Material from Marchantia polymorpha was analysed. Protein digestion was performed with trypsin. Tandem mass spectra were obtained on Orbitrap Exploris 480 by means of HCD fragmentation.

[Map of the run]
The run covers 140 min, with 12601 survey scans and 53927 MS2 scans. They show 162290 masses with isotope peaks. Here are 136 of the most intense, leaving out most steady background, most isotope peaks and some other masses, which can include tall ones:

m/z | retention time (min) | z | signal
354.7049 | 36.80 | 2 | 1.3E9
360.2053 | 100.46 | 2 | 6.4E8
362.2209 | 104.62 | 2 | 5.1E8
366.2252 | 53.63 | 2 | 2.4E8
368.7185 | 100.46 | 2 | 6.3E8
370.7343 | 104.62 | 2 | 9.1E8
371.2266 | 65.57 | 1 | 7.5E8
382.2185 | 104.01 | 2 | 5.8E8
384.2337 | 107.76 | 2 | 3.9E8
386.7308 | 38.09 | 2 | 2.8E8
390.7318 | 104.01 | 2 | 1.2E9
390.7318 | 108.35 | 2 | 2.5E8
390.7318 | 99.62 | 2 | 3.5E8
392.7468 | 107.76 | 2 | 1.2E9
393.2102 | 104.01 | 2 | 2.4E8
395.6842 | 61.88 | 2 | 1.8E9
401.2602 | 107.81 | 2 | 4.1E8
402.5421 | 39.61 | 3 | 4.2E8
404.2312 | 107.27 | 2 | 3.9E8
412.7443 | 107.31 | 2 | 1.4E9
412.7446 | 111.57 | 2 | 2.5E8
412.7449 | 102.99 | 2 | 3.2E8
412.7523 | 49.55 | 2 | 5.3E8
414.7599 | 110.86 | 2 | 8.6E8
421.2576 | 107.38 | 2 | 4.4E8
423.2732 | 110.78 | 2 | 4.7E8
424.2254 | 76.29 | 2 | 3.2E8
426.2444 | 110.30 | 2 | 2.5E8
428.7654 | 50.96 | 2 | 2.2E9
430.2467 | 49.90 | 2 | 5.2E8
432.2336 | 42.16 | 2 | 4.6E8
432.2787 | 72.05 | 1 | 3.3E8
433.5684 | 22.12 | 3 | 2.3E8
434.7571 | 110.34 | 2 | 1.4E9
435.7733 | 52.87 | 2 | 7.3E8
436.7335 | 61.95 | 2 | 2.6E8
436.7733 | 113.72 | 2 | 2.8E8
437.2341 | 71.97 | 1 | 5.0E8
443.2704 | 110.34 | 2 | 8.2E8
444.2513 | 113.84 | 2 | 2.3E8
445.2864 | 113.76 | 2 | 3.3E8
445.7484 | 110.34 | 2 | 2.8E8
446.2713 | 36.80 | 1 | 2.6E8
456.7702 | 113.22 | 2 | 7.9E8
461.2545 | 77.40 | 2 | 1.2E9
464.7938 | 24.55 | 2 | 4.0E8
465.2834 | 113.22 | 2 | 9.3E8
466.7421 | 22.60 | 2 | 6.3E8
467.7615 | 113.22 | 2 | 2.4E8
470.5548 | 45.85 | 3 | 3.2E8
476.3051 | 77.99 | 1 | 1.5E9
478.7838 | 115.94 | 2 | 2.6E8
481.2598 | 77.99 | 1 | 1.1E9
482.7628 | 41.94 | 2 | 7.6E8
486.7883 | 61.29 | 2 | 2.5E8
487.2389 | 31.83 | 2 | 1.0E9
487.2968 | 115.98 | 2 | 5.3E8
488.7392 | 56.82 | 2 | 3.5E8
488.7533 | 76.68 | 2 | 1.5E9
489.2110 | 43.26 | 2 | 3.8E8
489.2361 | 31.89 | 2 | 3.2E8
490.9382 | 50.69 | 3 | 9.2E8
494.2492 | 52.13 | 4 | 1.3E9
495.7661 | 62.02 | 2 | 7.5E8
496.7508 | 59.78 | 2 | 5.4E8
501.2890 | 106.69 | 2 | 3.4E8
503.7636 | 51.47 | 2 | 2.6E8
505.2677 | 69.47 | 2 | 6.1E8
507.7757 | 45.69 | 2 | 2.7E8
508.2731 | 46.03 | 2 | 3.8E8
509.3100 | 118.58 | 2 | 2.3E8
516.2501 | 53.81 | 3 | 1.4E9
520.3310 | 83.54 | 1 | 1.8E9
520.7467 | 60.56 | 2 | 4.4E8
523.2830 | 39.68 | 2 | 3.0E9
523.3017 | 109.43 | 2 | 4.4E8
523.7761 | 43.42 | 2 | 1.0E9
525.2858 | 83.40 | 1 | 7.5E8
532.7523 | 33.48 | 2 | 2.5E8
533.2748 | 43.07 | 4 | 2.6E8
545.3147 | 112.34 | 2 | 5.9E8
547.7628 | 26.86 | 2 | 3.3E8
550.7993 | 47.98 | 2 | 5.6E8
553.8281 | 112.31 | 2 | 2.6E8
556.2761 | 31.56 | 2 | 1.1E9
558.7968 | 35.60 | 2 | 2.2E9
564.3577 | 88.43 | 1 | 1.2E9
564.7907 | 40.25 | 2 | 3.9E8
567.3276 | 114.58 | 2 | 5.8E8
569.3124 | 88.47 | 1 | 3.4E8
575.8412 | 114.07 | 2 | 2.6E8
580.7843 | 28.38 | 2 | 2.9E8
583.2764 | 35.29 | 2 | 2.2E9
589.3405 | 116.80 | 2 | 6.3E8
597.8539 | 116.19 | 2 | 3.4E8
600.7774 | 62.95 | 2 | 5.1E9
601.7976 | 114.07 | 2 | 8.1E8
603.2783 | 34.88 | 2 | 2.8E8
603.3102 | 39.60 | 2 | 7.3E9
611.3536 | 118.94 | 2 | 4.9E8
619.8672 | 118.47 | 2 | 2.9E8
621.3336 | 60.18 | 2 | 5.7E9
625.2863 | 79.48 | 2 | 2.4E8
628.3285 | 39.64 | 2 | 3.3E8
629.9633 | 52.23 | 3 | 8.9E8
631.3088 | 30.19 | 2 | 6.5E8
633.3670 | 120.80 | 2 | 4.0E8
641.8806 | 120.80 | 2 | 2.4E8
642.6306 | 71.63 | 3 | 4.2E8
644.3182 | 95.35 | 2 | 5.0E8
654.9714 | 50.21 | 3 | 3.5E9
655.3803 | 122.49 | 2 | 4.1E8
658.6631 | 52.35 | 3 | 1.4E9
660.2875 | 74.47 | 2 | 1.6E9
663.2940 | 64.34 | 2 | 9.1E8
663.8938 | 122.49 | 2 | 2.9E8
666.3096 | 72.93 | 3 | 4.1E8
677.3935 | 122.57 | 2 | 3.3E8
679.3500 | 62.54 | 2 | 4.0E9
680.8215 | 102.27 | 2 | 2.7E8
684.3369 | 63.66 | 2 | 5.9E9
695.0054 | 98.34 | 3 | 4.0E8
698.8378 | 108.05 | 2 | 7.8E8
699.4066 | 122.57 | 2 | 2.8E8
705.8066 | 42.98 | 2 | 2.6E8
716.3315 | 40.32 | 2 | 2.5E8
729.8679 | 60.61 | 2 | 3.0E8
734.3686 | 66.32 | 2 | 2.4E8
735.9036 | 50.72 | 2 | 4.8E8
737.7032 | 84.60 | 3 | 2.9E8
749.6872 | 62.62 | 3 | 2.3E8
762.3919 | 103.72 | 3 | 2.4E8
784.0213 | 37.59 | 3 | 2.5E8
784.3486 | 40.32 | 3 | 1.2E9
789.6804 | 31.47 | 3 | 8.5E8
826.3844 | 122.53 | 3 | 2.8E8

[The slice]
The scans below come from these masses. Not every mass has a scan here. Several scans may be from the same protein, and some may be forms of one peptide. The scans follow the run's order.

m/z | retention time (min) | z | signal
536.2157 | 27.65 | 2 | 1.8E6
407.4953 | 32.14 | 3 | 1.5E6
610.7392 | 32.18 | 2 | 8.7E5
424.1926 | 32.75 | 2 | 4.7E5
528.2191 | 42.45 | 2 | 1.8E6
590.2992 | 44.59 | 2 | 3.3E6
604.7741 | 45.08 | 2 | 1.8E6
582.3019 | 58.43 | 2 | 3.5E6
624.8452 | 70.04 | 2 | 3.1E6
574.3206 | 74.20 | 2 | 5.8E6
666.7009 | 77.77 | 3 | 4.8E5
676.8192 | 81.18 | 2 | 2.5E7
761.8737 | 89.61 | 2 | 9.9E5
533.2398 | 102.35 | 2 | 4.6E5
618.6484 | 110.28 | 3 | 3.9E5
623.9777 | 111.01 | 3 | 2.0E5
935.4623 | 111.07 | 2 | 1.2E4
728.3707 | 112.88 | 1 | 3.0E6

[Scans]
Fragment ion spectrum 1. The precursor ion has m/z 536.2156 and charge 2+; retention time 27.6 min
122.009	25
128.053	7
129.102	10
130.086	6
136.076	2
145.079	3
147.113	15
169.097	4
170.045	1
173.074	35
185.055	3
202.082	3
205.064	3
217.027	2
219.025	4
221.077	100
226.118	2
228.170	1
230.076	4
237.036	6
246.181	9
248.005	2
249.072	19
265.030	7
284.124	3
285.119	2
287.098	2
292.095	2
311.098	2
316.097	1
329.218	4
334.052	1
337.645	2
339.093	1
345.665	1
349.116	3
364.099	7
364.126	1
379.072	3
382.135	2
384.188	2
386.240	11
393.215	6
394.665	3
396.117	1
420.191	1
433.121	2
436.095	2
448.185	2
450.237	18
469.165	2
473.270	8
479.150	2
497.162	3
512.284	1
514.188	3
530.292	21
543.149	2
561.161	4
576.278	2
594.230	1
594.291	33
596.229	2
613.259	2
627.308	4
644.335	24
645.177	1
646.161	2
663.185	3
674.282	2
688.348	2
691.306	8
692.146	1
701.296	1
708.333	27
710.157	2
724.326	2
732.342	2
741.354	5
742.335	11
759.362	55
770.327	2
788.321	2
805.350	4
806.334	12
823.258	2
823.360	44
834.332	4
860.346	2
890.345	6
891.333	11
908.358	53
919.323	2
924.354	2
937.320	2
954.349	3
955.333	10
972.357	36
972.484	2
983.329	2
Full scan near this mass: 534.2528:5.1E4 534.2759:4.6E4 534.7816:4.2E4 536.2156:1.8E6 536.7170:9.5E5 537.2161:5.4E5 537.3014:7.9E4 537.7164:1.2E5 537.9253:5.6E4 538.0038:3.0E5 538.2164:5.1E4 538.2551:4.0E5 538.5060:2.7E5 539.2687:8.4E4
Top hit: VC(mmts)DNGSGM(ox)VK
Confidence: 99%
Peak identities:
mz,ion
129.102,y(1)-18
130.086,y(1)-17
147.113,y(1)
202.082,internal GSG
205.064,internal GM(ox)
221.077,a(2)
228.170,y(2)-18
230.076,internal DN
237.036,internal C(mmts)D-28
246.181,y(2)
249.072,b(2)
265.030,internal C(mmts)D
287.098,internal DNG
292.095,internal SGM(ox)
329.218,y(3)-64
345.665,y(7)-18^2
349.116,internal GSGM(ox)
364.099,b(3)
379.072,internal C(mmts)DN
386.240,y(4)-64
393.215,y(3)
436.095,internal C(mmts)DNG
450.237,y(4)
473.270,y(5)-64
530.292,y(6)-64
576.278,y(6)-18
594.291,y(6)
644.335,y(7)-64
691.306,y(7)-17
708.333,y(7)
759.362,y(8)-64
805.350,y(8)-18
806.334,y(8)-17
823.360,y(8)
908.358,y(9)-64
954.349,y(9)-18
955.333,y(9)-17
972.357,y(9)

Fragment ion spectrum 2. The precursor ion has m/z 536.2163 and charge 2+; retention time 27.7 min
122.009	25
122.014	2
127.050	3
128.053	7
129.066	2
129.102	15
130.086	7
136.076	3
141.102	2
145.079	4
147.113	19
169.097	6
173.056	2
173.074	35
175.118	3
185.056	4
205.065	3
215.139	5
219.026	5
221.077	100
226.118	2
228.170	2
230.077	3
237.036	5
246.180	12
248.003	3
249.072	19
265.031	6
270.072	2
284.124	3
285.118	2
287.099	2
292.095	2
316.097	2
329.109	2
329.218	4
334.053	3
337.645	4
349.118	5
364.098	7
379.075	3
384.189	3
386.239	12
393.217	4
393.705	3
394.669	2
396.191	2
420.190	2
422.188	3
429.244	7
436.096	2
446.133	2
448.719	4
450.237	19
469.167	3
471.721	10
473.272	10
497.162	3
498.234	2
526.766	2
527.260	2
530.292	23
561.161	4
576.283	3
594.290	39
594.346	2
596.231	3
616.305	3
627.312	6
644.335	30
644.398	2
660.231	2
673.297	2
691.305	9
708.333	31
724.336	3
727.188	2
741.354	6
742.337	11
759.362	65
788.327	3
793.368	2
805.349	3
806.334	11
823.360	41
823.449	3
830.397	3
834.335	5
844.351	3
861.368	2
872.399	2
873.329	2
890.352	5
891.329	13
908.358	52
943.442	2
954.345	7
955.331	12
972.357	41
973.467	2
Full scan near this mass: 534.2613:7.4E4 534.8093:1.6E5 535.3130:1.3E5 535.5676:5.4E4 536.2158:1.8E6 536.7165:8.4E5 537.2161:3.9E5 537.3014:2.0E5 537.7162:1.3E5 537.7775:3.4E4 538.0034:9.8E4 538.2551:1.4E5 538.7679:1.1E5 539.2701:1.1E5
Same precursor as scan 1 and at about the same time. Recurring here: scan 1's y(1), y(2), y(3), y(4), y(6), y(7), y(8) and y(9).
Top hit: VC(mmts)DNGSGM(ox)VK
Confidence: 99%
Peak identities:
mz,ion
129.102,y(1)-18
130.086,y(1)-17
147.113,y(1)
205.065,internal GM(ox)
221.077,a(2)
228.170,y(2)-18
230.077,internal DN
237.036,internal C(mmts)D-28
246.180,y(2)
249.072,b(2)
265.031,internal C(mmts)D
287.099,internal DNG
292.095,internal SGM(ox)
329.218,y(3)-64
349.118,internal GSGM(ox)
364.098,b(3)
379.075,internal C(mmts)DN
386.239,y(4)-64
393.217,y(3)
436.096,internal C(mmts)DNG
450.237,y(4)
473.272,y(5)-64
530.292,y(6)-64
576.283,y(6)-18
594.290,y(6)
644.335,y(7)-64
691.305,y(7)-17
708.333,y(7)
759.362,y(8)-64
805.349,y(8)-18
806.334,y(8)-17
823.360,y(8)
908.358,y(9)-64
954.345,y(9)-18
955.331,y(9)-17
972.357,y(9)

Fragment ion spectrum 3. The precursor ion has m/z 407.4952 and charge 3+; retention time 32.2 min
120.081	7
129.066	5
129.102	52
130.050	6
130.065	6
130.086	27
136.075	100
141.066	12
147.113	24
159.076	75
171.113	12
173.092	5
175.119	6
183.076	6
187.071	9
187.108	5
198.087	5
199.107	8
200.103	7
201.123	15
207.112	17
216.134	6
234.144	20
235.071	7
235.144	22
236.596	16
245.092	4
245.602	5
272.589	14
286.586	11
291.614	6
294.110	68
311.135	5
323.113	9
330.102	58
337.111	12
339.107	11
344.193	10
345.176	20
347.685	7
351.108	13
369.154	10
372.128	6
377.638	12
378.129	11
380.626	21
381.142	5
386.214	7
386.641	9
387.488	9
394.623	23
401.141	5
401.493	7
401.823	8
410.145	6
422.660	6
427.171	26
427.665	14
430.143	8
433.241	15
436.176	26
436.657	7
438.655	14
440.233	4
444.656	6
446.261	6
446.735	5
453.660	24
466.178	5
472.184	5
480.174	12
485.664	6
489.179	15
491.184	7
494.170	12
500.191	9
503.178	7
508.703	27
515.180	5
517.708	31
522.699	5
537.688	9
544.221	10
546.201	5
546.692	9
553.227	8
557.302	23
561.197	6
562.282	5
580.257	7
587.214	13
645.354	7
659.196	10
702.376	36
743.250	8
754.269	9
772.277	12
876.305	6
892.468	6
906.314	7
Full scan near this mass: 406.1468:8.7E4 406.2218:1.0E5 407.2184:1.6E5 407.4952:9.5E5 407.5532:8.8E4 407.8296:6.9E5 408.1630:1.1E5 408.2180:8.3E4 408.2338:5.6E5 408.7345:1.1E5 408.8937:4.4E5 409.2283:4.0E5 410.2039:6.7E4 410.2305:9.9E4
Top hit: DAYVGDEAQSK, carrying a calcium ion in place of two protons (+37.947 Da) at an undetermined site
Confidence: 90%
Peak identities:
mz,ion
129.102,y(1)-18
130.086,y(1)-17
136.075,imm Y
147.113,y(1)
159.076,a(2)
173.092,y(3)-17^2
187.071,b(2)
216.134,y(2)-18
234.144,y(2)
344.193,y(3)-18
345.176,y(3)-17
369.154,y(10)^3
377.638,y(7)-18^2
378.129,y(7)-17^2
386.641,y(7)^2
401.493,prec-18^3
401.823,prec-17^3
427.171,y(8)-18^2
427.665,y(8)-17^2
433.241,y(4)
436.176,y(8)^2
508.703,y(9)-18^2
517.708,y(9)^2
544.221,y(10)-18^2
553.227,y(10)^2
562.282,y(5)
659.196,b(6)
754.269,y(7)-18
772.277,y(7)

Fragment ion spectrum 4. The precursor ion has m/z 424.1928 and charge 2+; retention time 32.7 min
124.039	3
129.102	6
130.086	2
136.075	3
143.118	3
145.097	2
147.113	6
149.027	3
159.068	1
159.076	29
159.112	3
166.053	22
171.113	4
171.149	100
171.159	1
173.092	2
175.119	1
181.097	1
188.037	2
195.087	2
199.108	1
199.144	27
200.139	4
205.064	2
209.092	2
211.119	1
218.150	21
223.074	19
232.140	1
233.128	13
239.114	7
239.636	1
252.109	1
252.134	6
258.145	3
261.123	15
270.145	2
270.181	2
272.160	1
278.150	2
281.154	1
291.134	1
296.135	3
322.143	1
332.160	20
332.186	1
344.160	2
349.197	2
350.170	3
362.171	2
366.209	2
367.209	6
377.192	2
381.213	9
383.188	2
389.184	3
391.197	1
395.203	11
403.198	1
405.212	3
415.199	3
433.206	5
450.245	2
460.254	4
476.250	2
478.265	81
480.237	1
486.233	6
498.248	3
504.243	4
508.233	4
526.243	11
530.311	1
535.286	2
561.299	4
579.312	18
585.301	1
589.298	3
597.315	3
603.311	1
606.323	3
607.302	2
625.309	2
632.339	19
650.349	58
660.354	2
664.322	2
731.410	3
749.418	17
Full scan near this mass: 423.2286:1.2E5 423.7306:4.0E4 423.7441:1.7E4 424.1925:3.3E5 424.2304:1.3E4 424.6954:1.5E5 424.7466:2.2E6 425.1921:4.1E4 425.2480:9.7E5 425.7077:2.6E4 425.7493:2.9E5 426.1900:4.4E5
Top hit: HTGVMVGM(ox)
Confidence: 90%
Peak identities:
mz,ion
159.076,y(2)-64
166.053,y(1)
205.064,y(2)-18
211.119,a(2)
223.074,y(2)
239.114,b(2)
258.145,y(3)-64
296.135,b(3)
322.143,y(3)
367.209,a(4)
377.192,b(4)-18
389.184,y(4)-64
395.203,b(4)
498.248,a(5)
508.233,b(5)-18
526.243,b(5)
597.315,a(6)
607.302,b(6)-18
625.309,b(6)
664.322,b(7)-18

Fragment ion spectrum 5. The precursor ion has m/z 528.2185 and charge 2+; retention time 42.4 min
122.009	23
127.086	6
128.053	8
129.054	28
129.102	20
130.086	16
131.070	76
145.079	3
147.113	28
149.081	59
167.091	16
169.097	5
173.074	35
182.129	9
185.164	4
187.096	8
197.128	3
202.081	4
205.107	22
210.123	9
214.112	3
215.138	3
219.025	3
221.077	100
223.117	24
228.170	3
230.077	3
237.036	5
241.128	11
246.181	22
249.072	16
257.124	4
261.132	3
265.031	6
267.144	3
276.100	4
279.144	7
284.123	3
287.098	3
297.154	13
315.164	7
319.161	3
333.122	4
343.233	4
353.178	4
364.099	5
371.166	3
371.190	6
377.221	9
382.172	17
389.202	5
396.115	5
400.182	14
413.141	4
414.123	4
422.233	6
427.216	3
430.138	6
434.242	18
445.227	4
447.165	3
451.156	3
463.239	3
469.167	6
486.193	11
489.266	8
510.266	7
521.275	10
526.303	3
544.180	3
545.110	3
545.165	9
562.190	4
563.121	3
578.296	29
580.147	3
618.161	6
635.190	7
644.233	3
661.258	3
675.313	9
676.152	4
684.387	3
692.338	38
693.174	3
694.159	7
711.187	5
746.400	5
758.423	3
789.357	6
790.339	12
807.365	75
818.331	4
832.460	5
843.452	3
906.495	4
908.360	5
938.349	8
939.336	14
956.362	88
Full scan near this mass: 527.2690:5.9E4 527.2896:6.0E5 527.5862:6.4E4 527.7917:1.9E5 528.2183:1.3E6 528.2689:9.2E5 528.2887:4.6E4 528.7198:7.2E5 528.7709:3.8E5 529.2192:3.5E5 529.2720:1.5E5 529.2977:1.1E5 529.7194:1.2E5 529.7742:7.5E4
Against scan 1, this peptide measures about 15.99 Da lighter. Recurring here: scan 1's b(2), b(3), y(1) and y(2). Moved by the same mass: that scan's y(3) to 377.221, y(4) to 434.242, y(6) to 578.296, y(7) to 692.338, y(8) to 807.365.
Top hit: VC(mmts)DNGSGMVK
Confidence: 99%
Peak identities:
mz,ion
129.102,y(1)-18
130.086,y(1)-17
147.113,y(1)
202.081,internal GSG
221.077,a(2)
228.170,y(2)-18
230.077,internal DN
237.036,internal C(mmts)D-28
246.181,y(2)
249.072,b(2)
265.031,internal C(mmts)D
276.100,internal SGM
287.098,internal DNG
333.122,internal GSGM
364.099,b(3)
377.221,y(3)
434.242,y(4)
521.275,y(5)
578.296,y(6)
675.313,y(7)-17
692.338,y(7)
789.357,y(8)-18
790.339,y(8)-17
807.365,y(8)
938.349,y(9)-18
939.336,y(9)-17
956.362,y(9)

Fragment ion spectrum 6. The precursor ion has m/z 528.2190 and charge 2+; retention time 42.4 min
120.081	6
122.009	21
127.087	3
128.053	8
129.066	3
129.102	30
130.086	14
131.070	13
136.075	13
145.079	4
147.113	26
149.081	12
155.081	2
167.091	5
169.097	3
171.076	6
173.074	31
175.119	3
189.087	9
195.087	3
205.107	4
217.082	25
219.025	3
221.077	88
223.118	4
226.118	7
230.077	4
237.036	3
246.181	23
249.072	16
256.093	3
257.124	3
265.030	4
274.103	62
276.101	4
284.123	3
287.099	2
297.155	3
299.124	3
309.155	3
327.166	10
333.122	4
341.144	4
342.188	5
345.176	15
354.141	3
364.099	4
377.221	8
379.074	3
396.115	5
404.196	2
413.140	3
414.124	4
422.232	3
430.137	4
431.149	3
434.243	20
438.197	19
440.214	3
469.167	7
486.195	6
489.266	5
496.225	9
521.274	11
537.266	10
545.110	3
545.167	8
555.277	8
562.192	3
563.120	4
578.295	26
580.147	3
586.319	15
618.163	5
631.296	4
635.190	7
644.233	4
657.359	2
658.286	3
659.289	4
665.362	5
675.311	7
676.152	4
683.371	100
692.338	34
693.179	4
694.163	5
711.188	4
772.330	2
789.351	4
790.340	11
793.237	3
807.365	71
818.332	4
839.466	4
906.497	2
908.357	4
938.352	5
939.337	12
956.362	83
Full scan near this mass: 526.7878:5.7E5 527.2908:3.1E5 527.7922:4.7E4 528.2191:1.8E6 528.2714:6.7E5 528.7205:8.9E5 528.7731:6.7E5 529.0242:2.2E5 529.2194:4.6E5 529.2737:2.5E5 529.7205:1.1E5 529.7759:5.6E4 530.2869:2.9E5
The same precursor as scan 5 and at about the same time. The peaks in common include scan 5's y(2), y(3), y(4), y(5), y(6), y(7), y(8) and y(9).
Top hit: VC(mmts)DNGSGMVK
Confidence: 99%
Peak identities:
mz,ion
129.102,y(1)-18
130.086,y(1)-17
147.113,y(1)
221.077,a(2)
230.077,internal DN
237.036,internal C(mmts)D-28
246.181,y(2)
249.072,b(2)
265.030,internal C(mmts)D
276.101,internal SGM
287.099,internal DNG
333.122,internal GSGM
364.099,b(3)
377.221,y(3)
379.074,internal C(mmts)DN
434.243,y(4)
521.274,y(5)
578.295,y(6)
675.311,y(7)-17
692.338,y(7)
789.351,y(8)-18
790.340,y(8)-17
793.237,b(8)-17
807.365,y(8)
938.352,y(9)-18
939.337,y(9)-17
956.362,y(9)

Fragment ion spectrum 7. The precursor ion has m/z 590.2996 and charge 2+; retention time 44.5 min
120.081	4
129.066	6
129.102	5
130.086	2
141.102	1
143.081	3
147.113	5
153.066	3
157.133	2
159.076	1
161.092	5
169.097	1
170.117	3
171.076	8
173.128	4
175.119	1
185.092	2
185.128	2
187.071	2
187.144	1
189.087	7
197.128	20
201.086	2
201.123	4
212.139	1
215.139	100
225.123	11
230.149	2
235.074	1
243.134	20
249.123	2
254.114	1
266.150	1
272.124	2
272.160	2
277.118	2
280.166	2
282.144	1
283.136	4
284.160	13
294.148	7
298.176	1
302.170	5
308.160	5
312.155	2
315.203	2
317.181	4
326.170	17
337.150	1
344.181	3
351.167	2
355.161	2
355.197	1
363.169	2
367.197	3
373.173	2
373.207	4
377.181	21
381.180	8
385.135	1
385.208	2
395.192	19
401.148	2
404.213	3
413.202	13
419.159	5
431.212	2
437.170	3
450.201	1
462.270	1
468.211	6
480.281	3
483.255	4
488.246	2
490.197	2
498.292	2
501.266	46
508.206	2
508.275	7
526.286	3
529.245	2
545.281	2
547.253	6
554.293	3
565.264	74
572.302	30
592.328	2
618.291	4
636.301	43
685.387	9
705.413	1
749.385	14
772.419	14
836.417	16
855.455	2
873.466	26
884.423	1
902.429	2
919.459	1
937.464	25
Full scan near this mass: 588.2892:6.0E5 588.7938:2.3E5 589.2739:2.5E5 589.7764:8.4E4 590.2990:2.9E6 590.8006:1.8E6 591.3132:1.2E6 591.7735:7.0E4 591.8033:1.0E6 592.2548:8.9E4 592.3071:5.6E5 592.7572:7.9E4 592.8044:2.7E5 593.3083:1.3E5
Top hit: EITSLAPSSM(ox)K
Confidence: 99%
Peak identities:
mz,ion
129.102,y(1)-18
130.086,y(1)-17
141.102,internal AP-28
147.113,y(1)
157.133,internal LA-28
161.092,internal TS-28
169.097,internal AP
171.076,internal TS-18
173.128,internal SL-28
185.092,internal PS
185.128,internal LA
189.087,internal TS
201.123,internal SL
215.139,a(2)
225.123,b(2)-18
230.149,y(2)-64
235.074,internal SM(ox)
243.134,b(2)
254.114,internal PSS-18
272.124,internal PSS
272.160,internal SLA
277.118,y(2)-17
283.136,y(5)^2
284.160,internal ITS-18
294.148,y(2)
302.170,internal ITS
317.181,y(3)-64
326.170,b(3)-18
344.181,b(3)
363.169,y(3)-18
373.207,internal TSLA
381.180,y(3)
404.213,y(4)-64
413.202,b(4)-18
419.159,internal PSSM(ox)
431.212,b(4)
450.201,y(4)-18
468.211,y(4)
501.266,y(5)-64
526.286,b(5)-18
547.253,y(5)-18
565.264,y(5)
572.302,y(6)-64
618.291,y(6)-18
636.301,y(6)
685.387,y(7)-64
749.385,y(7)
772.419,y(8)-64
836.417,y(8)
873.466,y(9)-64
919.459,y(9)-18
937.464,y(9)

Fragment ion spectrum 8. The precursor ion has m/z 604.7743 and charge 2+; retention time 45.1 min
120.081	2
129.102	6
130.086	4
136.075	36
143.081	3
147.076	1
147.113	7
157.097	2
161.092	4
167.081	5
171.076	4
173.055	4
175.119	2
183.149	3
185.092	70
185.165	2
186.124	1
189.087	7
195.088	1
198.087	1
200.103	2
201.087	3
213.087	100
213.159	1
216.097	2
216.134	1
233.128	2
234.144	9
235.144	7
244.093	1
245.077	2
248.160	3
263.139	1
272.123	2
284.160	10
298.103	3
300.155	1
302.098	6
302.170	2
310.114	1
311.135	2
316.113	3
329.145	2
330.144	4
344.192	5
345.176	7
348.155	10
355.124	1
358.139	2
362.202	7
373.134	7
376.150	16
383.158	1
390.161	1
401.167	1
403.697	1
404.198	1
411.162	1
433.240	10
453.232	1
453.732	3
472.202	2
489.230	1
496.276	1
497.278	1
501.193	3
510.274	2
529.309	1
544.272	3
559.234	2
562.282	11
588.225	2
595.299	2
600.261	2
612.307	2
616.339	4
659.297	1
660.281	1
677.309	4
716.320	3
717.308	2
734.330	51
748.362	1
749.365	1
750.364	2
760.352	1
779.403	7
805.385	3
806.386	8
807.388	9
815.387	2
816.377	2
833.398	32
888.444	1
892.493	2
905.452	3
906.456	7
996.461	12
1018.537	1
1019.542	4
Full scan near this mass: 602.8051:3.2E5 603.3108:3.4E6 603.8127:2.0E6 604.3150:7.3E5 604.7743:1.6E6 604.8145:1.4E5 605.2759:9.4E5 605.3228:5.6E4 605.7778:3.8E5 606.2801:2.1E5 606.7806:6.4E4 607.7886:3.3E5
Relative to scan 3, this peptide measures about 11.93 Da lighter. Shared peaks include that scan's y(1), y(2), y(4) and y(5).
Top hit: (+26)-DAYVGDEAQSK
Confidence: 85%
Peak identities:
mz,ion
129.102,y(1)-18
130.086,y(1)-17
136.075,imm Y
147.113,y(1)
157.097,internal VG
173.055,internal GD
185.092,a(2)
198.087,internal QS-18
200.103,internal AQ
201.087,internal EA
213.087,b(2)
216.097,internal QS
216.134,y(2)-18
234.144,y(2)
235.144,internal YV-28
245.077,internal DE
263.139,internal YV
272.123,internal VGD
298.103,internal DEA-18
302.098,internal GDE
311.135,internal EAQ-18
316.113,internal DEA
329.145,internal EAQ
344.192,y(3)-18
345.176,y(3)-17
348.155,a(3)
358.139,b(3)-18
362.202,y(3)
373.134,internal GDEA
376.150,b(3)
401.167,internal VGDE
433.240,y(4)
544.272,y(5)-18
562.282,y(5)
659.297,y(6)-18
660.281,y(6)-17
677.309,y(6)
716.320,y(7)-18
717.308,y(7)-17
734.330,y(7)
815.387,y(8)-18
816.377,y(8)-17
833.398,y(8)
996.461,y(9)

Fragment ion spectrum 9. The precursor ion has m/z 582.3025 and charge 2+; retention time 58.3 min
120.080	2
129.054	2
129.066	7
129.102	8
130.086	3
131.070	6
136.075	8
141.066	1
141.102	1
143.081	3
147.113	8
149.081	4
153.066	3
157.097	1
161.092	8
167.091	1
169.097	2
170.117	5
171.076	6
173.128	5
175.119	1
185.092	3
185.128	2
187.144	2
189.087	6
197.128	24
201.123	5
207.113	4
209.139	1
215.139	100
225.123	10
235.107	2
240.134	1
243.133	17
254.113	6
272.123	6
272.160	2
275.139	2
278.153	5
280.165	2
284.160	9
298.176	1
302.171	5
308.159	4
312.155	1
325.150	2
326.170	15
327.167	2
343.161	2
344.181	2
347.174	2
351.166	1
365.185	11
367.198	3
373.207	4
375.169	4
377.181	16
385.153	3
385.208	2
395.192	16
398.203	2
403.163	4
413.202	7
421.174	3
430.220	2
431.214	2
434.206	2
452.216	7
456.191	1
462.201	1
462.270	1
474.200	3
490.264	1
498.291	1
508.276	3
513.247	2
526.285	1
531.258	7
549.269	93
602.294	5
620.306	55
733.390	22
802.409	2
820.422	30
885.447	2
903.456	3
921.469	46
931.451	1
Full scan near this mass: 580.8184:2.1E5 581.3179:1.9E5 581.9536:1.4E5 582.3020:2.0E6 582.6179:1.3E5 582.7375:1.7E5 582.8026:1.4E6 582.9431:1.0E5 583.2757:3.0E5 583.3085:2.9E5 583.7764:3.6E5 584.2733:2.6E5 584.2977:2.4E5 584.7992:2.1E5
Relative to scan 7, this peptide measures about 15.99 Da lighter. Shared peaks include scan 7's b(2), b(3), b(4) and y(1). Moved by the same mass, divided by the ion's charge: scan 7's y(2) to 278.153, y(3) to 365.185, y(4) to 452.216, y(5) to 549.269, y(5)^2 to 275.139.
Top hit: EITSLAPSSMK
Confidence: 99%
Peak identities:
mz,ion
129.102,y(1)-18
130.086,y(1)-17
141.102,internal AP-28
147.113,y(1)
157.097,internal PS-28
161.092,internal TS-28
169.097,internal AP
171.076,internal TS-18
173.128,internal SL-28
185.092,internal PS
185.128,internal LA
189.087,internal TS
201.123,internal SL
215.139,a(2)
225.123,b(2)-18
243.133,b(2)
254.113,internal PSS-18
272.123,internal PSS
272.160,internal SLA
275.139,y(5)^2
278.153,y(2)
284.160,internal ITS-18
302.171,internal ITS
326.170,b(3)-18
343.161,internal APSS
344.181,b(3)
347.174,y(3)-18
365.185,y(3)
367.198,y(7)^2
373.207,internal TSLA
403.163,internal PSSM
413.202,b(4)-18
431.214,b(4)
434.206,y(4)-18
452.216,y(4)
526.285,b(5)-18
531.258,y(5)-18
549.269,y(5)
602.294,y(6)-18
620.306,y(6)
733.390,y(7)
802.409,y(8)-18
820.422,y(8)
903.456,y(9)-18
921.469,y(9)

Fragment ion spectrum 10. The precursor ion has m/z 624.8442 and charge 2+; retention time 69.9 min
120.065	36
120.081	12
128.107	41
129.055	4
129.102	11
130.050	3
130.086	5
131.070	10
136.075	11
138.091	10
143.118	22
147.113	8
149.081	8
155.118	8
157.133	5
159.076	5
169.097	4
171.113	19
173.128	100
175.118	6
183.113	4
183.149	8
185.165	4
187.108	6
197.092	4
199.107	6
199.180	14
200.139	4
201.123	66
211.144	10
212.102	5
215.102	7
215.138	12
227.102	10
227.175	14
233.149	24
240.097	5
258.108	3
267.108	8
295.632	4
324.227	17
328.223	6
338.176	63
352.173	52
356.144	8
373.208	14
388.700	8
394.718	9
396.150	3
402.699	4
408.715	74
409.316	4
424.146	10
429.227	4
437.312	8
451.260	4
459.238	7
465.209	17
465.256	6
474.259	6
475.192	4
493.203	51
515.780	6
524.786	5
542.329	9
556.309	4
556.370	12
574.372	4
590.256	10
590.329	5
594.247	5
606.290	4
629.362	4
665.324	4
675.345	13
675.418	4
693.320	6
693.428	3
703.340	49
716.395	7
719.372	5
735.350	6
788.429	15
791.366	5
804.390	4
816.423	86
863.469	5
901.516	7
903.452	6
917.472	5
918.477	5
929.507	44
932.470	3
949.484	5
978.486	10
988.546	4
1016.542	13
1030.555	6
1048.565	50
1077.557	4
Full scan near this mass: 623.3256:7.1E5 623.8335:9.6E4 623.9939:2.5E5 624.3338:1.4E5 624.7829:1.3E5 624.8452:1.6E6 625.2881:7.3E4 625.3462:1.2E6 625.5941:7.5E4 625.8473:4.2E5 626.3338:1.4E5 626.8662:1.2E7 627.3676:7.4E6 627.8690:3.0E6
Top hit: VTPEEHPILLT
Confidence: 99%
Peak identities:
mz,ion
120.065,y(1)
173.128,a(2)
183.113,b(2)-18
201.123,b(2)
215.138,y(2)-18
233.149,y(2)
324.227,internal PIL
328.223,y(3)-18
356.144,internal PEE
396.150,internal EEH
437.312,internal PILL
493.203,internal PEEH
515.780,y(9)-18^2
524.786,y(9)^2
556.309,b(10)-18^2
556.370,y(5)
590.256,internal PEEHP
665.324,a(6)
675.418,y(6)-18
693.320,b(6)
693.428,y(6)
703.340,internal PEEHPI
903.452,b(8)
988.546,a(9)
1016.542,b(9)
1030.555,y(9)-18
1048.565,y(9)

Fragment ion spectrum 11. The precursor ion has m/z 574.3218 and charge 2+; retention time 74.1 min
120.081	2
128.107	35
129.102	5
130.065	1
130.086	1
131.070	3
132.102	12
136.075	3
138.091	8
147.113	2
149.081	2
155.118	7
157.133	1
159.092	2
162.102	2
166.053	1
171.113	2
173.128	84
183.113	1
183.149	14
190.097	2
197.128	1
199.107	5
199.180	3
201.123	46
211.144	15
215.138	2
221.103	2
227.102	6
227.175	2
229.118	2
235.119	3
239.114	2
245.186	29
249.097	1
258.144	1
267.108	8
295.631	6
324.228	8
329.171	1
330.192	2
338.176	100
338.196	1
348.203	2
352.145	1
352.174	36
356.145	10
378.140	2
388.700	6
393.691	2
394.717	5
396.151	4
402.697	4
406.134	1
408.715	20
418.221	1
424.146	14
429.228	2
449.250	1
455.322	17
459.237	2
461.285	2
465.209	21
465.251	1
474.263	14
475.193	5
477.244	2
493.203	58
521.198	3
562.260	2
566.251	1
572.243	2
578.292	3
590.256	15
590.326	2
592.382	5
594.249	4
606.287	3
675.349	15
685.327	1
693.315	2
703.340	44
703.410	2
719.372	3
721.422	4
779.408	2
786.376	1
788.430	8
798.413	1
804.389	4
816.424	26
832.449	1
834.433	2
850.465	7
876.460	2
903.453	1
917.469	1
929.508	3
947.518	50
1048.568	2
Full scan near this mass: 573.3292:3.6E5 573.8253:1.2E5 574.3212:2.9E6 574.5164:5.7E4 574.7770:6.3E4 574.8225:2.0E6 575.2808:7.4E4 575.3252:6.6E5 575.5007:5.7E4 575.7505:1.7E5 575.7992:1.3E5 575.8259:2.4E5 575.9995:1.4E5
Relative to scan 10, this peptide measures about 101.04 Da lighter. Shared peaks include that scan's b(2), b(6) and b(8). Shifted by that mass, divided by the ion's charge: that scan's y(2) to 132.102 (y(1) here), y(5) to 455.322 (y(4) here), y(6) to 592.382 (y(5) here), y(9) to 947.518 (y(8) here), y(9)^2 to 474.263 (y(8)^2 here).
Top hit: VTPEEHPILL
Confidence: 99%
Peak identities:
mz,ion
132.102,y(1)
173.128,a(2)
183.113,b(2)-18
201.123,b(2)
227.175,y(2)-18
245.186,y(2)
324.228,internal PIL
348.203,internal HPI
356.145,internal PEE
378.140,internal EEH-18
396.151,internal EEH
455.322,y(4)
461.285,internal HPIL
474.263,y(8)^2
477.244,internal EHPI
493.203,internal PEEH
590.256,internal PEEHP
592.382,y(5)
693.315,b(6)
703.340,internal PEEHPI
703.410,y(6)-18
721.422,y(6)
832.449,y(7)-18
850.465,y(7)
903.453,b(8)
929.508,y(8)-18
947.518,y(8)
1048.568,y(9)

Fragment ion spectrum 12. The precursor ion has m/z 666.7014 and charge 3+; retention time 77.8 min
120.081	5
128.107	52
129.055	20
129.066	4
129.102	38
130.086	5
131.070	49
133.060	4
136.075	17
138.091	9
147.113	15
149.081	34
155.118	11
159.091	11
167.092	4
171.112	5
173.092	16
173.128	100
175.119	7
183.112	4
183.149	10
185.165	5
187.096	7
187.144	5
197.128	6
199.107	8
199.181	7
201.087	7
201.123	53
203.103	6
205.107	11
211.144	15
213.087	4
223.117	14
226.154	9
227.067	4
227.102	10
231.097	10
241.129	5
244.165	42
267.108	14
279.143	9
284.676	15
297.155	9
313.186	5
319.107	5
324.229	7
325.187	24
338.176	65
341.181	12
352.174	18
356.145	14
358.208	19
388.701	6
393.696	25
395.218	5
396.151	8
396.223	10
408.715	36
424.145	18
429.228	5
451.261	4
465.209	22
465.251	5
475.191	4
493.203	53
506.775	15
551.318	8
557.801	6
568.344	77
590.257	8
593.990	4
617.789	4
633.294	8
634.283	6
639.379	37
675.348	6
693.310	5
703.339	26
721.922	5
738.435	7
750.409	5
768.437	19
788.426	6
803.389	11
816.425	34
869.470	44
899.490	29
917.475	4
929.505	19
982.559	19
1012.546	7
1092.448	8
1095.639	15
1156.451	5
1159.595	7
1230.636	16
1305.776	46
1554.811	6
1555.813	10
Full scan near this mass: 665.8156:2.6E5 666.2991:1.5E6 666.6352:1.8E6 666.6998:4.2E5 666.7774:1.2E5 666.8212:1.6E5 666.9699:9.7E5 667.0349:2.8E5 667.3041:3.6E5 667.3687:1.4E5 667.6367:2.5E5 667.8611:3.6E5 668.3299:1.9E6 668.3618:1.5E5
Relative to scan 10, the neutral mass is about 749.41 Da heavier. The peaks in common include scan 10's b(2). Moved by the same mass, divided by the ion's charge: that scan's y(1) to 869.470 (y(8) here), y(2) to 982.559 (y(9) here), y(5) to 1305.776 (y(12) here), y(9)^2 to 899.490 (y(16)^2 here).
Top hit: VTPEEHPILLTEAPLNPK
Confidence: 99%
Peak identities:
mz,ion
129.102,y(1)-18
130.086,y(1)-17
147.113,y(1)
173.128,a(2)
183.112,b(2)-18
201.123,b(2)
226.154,y(2)-18
244.165,y(2)
284.676,y(5)^2
324.229,internal PIL
325.187,internal PLN
341.181,y(3)-17
356.145,internal PEE
358.208,y(3)
396.151,internal EEH
396.223,internal APLN
493.203,internal PEEH
551.318,y(5)-17
568.344,y(5)
590.257,internal PEEHP
639.379,y(6)
703.339,internal PEEHPI
721.922,y(13)^2
750.409,y(7)-18
869.470,y(8)
899.490,y(16)^2
982.559,y(9)
1095.639,y(10)
1305.776,y(12)

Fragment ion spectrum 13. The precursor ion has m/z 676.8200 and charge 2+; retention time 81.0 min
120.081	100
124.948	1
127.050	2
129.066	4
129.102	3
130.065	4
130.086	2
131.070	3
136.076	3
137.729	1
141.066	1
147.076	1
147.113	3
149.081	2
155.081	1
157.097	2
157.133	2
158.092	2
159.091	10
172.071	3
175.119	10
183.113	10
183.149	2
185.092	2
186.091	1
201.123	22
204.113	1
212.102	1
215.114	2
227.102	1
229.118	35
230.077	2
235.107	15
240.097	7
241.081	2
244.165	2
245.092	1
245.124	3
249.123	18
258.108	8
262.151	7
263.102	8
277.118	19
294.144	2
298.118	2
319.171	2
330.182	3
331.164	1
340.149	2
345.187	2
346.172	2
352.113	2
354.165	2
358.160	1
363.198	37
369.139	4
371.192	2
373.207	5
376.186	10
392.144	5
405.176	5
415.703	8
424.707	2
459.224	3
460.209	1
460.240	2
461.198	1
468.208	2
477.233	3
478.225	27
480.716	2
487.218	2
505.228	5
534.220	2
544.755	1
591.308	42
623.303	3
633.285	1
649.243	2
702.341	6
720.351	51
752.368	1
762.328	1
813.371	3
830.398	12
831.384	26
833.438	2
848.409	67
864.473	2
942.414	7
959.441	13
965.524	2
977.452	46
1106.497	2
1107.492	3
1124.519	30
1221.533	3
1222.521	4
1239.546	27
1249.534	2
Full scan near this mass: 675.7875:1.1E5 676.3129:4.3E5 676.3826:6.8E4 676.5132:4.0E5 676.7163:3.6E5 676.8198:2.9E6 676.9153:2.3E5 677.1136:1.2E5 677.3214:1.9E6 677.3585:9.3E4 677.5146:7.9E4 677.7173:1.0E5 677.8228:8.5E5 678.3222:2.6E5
Top hit: LDFEQELDTSR
Confidence: 99%
Peak identities:
mz,ion
120.081,imm F
158.092,y(1)-17
175.119,y(1)
201.123,a(2)
229.118,b(2)
235.107,internal DF-28
240.097,internal EQ-18
245.124,y(2)-17
249.123,internal FE-28
258.108,internal EQ
262.151,y(2)
263.102,internal DF
277.118,internal FE
340.149,internal ELD-18
345.187,y(3)-18
346.172,y(3)-17
358.160,internal ELD
363.198,y(3)
371.192,internal QEL
376.186,b(3)
392.144,internal DFE
405.176,internal FEQ
415.703,y(7)-18^2
424.707,y(7)^2
460.209,y(4)-18
461.198,y(4)-17
477.233,a(4)
478.225,y(4)
480.716,y(8)-17^2
487.218,b(4)-18
505.228,b(4)
534.220,internal FEQE
591.308,y(5)
633.285,b(5)
702.341,y(6)-18
720.351,y(6)
762.328,b(6)
830.398,y(7)-18
831.384,y(7)-17
848.409,y(7)
959.441,y(8)-18
977.452,y(8)
1107.492,y(9)-17
1124.519,y(9)
1221.533,y(10)-18
1222.521,y(10)-17
1239.546,y(10)

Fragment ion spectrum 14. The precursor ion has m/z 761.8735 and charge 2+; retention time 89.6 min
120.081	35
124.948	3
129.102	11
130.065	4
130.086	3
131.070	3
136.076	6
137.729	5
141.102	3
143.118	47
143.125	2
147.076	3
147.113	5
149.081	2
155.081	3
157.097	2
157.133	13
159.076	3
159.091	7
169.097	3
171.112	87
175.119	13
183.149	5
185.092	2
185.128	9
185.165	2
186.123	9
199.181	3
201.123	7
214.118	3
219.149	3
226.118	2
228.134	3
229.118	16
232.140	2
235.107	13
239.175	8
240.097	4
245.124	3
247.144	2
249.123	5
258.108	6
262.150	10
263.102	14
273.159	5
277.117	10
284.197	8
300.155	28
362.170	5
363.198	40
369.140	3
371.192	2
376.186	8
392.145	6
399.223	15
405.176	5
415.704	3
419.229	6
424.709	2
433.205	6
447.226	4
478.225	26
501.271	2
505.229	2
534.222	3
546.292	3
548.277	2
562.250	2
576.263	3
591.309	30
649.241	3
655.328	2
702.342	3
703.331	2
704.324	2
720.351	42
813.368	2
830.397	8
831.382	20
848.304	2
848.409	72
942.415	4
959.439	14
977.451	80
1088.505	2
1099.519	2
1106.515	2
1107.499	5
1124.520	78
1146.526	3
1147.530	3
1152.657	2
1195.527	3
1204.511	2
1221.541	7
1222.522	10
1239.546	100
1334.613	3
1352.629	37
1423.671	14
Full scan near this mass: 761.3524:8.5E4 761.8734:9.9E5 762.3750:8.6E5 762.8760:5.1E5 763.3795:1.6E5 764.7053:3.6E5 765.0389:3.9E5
Against scan 13, this peptide measures about 170.11 Da heavier. Shared peaks include that scan's y(4), y(5), y(6), y(7), y(7)^2, y(8), y(9) and y(10). Shifted by that mass: scan 13's b(2) to 399.223 (b(4) here), b(3) to 546.292 (b(5) here).
Top hit: VALDFEQELDTSR
Confidence: 99%
Peak identities:
mz,ion
120.081,imm F
143.118,a(2)
157.133,internal AL-28
171.112,b(2)
175.119,y(1)
185.128,internal AL
201.123,internal LD-28
229.118,internal LD
235.107,internal DF-28
240.097,internal EQ-18
245.124,y(2)-17
249.123,internal FE-28
258.108,internal EQ
262.150,y(2)
263.102,internal DF
277.117,internal FE
284.197,b(3)
300.155,internal ALD
363.198,y(3)
371.192,internal QEL
376.186,internal LDF
392.145,internal DFE
399.223,b(4)
405.176,internal FEQ
415.704,y(7)-18^2
424.709,y(7)^2
447.226,internal ALDF
478.225,y(4)
505.229,internal LDFE
534.222,internal FEQE
546.292,b(5)
591.309,y(5)
702.342,y(6)-18
720.351,y(6)
830.397,y(7)-18
831.382,y(7)-17
848.409,y(7)
959.439,y(8)-18
977.451,y(8)
1106.515,y(9)-18
1107.499,y(9)-17
1124.520,y(9)
1221.541,y(10)-18
1222.522,y(10)-17
1239.546,y(10)
1334.613,y(11)-18
1352.629,y(11)
1423.671,y(12)

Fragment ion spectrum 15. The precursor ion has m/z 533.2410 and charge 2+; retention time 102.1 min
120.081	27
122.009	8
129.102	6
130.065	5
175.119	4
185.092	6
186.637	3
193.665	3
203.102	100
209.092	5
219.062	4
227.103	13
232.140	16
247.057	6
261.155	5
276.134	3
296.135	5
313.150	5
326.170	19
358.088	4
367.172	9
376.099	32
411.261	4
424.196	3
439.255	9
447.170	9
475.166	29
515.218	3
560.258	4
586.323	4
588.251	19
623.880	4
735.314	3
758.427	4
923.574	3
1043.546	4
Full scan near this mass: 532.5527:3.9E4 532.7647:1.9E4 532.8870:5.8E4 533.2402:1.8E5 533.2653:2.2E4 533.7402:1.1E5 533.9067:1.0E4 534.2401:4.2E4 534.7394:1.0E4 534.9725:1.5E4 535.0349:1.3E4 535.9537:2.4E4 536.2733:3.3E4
Top hit: C(mmts)PEVLFQPS
Confidence: 99%
Peak identities:
mz,ion
120.081,imm F
122.009,a(1)
185.092,y(2)-18
203.102,y(2)
209.092,internal PE-18
219.062,a(2)
227.103,internal PE
247.057,b(2)
276.134,internal FQ
313.150,y(3)-18
326.170,internal PEV
358.088,b(3)-18
376.099,b(3)
439.255,internal PEVL
447.170,a(4)
475.166,b(4)
560.258,a(5)
586.323,internal PEVLF
588.251,b(5)
735.314,b(6)

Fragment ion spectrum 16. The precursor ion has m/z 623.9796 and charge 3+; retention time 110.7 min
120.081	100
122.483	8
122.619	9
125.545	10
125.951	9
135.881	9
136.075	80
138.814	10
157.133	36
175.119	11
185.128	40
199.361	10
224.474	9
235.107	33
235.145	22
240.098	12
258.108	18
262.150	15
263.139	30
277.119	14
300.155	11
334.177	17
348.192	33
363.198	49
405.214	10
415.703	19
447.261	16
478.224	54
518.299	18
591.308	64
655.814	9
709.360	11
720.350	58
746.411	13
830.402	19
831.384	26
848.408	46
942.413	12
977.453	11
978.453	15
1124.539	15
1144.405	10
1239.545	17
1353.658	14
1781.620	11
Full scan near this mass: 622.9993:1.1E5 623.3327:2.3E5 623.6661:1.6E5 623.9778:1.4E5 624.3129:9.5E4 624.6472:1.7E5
Relative to scan 14, this peptide measures about 347.18 Da heavier. The peaks in common include scan 14's y(2), y(3), y(4), y(5), y(6), y(7), y(8) and y(10). Shifted by that mass: that scan's b(2) to 518.299 (b(5) here), b(4) to 746.411 (b(7) here).
Top hit: LAYVALDFEQELDTSR
Confidence: 99%
Peak identities:
mz,ion
120.081,imm F
136.075,imm Y
157.133,a(2)
175.119,y(1)
185.128,b(2)
235.107,internal AY
235.145,internal YV-28
240.098,internal EQ-18
258.108,internal EQ
262.150,y(2)
263.139,internal YV
277.119,internal FE
300.155,internal ALD
334.177,internal AYV
348.192,b(3)
363.198,y(3)
405.214,internal AYVA
415.703,y(7)-18^2
447.261,b(4)
478.224,y(4)
518.299,b(5)
591.308,y(5)
720.350,y(6)
746.411,b(7)
830.402,y(7)-18
831.384,y(7)-17
848.408,y(7)
977.453,y(8)
1239.545,y(10)

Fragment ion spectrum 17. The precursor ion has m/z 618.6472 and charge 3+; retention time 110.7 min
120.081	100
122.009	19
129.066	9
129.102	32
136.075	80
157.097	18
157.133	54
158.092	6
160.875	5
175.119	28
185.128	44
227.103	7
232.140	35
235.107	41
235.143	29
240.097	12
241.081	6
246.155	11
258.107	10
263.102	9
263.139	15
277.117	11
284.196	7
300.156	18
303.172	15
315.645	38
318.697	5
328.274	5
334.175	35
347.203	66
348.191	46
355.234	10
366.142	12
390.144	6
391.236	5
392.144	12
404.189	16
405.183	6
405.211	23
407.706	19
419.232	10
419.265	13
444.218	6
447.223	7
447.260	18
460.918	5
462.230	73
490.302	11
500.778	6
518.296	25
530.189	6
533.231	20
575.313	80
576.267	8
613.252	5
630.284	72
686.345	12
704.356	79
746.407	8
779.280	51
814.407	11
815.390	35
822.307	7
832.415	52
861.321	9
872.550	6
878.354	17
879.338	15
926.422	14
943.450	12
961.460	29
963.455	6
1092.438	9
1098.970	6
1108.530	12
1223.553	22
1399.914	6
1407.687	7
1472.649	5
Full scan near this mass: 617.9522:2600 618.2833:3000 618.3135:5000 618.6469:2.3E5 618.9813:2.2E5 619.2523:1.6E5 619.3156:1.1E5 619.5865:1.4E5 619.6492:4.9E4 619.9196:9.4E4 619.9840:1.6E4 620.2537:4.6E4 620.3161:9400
Top hit: LAYVAIDFEQELDTAR
Confidence: 99%
Peak identities:
mz,ion
120.081,imm F
136.075,imm Y
157.133,a(2)
158.092,y(1)-17
175.119,y(1)
185.128,b(2)
235.107,internal AY
235.143,internal YV-28
240.097,internal EQ-18
246.155,y(2)
258.107,internal EQ
263.102,internal DF
263.139,internal YV
277.117,internal FE
284.196,internal VAI
300.156,internal AID
334.175,internal AYV
347.203,y(3)
348.191,b(3)
392.144,internal DFE
405.211,internal AYVA
407.706,y(7)-18^2
419.265,a(4)
444.218,y(4)-18
447.223,internal AIDF
447.260,b(4)
462.230,y(4)
490.302,a(5)
518.296,b(5)
575.313,y(5)
686.345,y(6)-18
704.356,y(6)
746.407,b(7)
814.407,y(7)-18
815.390,y(7)-17
832.415,y(7)
943.450,y(8)-18
961.460,y(8)
1108.530,y(9)
1223.553,y(10)

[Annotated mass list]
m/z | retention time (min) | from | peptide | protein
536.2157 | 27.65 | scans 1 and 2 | VC(mmts)DNGSGM(ox)VK | Actin (A0A176WPP5)
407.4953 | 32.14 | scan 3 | DAYVGDEAQSK and a calcium ion in place of two protons (+37.947 Da), position not fixed by the fragments | Actin (A0A176WPP5)
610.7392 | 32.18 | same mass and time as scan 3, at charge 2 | DAYVGDEAQSK with a calcium ion in place of two protons (+37.947 Da); the site is not settled | Actin (A0A176WPP5)
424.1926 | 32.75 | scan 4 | HTGVMVGM(ox) | Actin (A0A176WPP5)
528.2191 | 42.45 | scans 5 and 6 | VC(mmts)DNGSGMVK | Actin (A0A176WPP5)
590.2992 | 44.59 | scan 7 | EITSLAPSSM(ox)K | Actin (A0A176WPP5)
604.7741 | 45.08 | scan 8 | (+26)-DAYVGDEAQSK | Actin (A0A176WPP5)
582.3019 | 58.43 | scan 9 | EITSLAPSSMK | Actin (A0A176WPP5)
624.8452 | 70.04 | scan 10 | VTPEEHPILLT | a variant or close relative of Actin (A0A176WPP5)
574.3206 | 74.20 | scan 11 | VTPEEHPILL | a variant or close relative of Actin (A0A176WPP5)
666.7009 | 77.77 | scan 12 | VTPEEHPILLTEAPLNPK | a variant or close relative of Actin (A0A176WPP5)
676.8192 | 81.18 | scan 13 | LDFEQELDTSR | Actin (A0A176WPP5)
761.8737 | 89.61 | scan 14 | VALDFEQELDTSR | Actin (A0A176WPP5)
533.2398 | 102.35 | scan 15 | C(mmts)PEVLFQPS | Actin (A0A176WPP5)
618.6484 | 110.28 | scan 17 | LAYVAIDFEQELDTAR | a variant or close relative of Actin (A0A176WPP5)
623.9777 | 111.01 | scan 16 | LAYVALDFEQELDTSR | Actin (A0A176WPP5)
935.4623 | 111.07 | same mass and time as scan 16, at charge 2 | LAYVALDFEQELDTSR | Actin (A0A176WPP5)
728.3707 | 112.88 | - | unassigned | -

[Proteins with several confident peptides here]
- Scans 1, 2, 3, 4, 5, 6, 7, 8, 9, 10, 11, 12, 13, 14, 15, 16 and 17: 12 peptides of Actin (AXG93_763s1220, A0A176WPP5) or of its close relatives.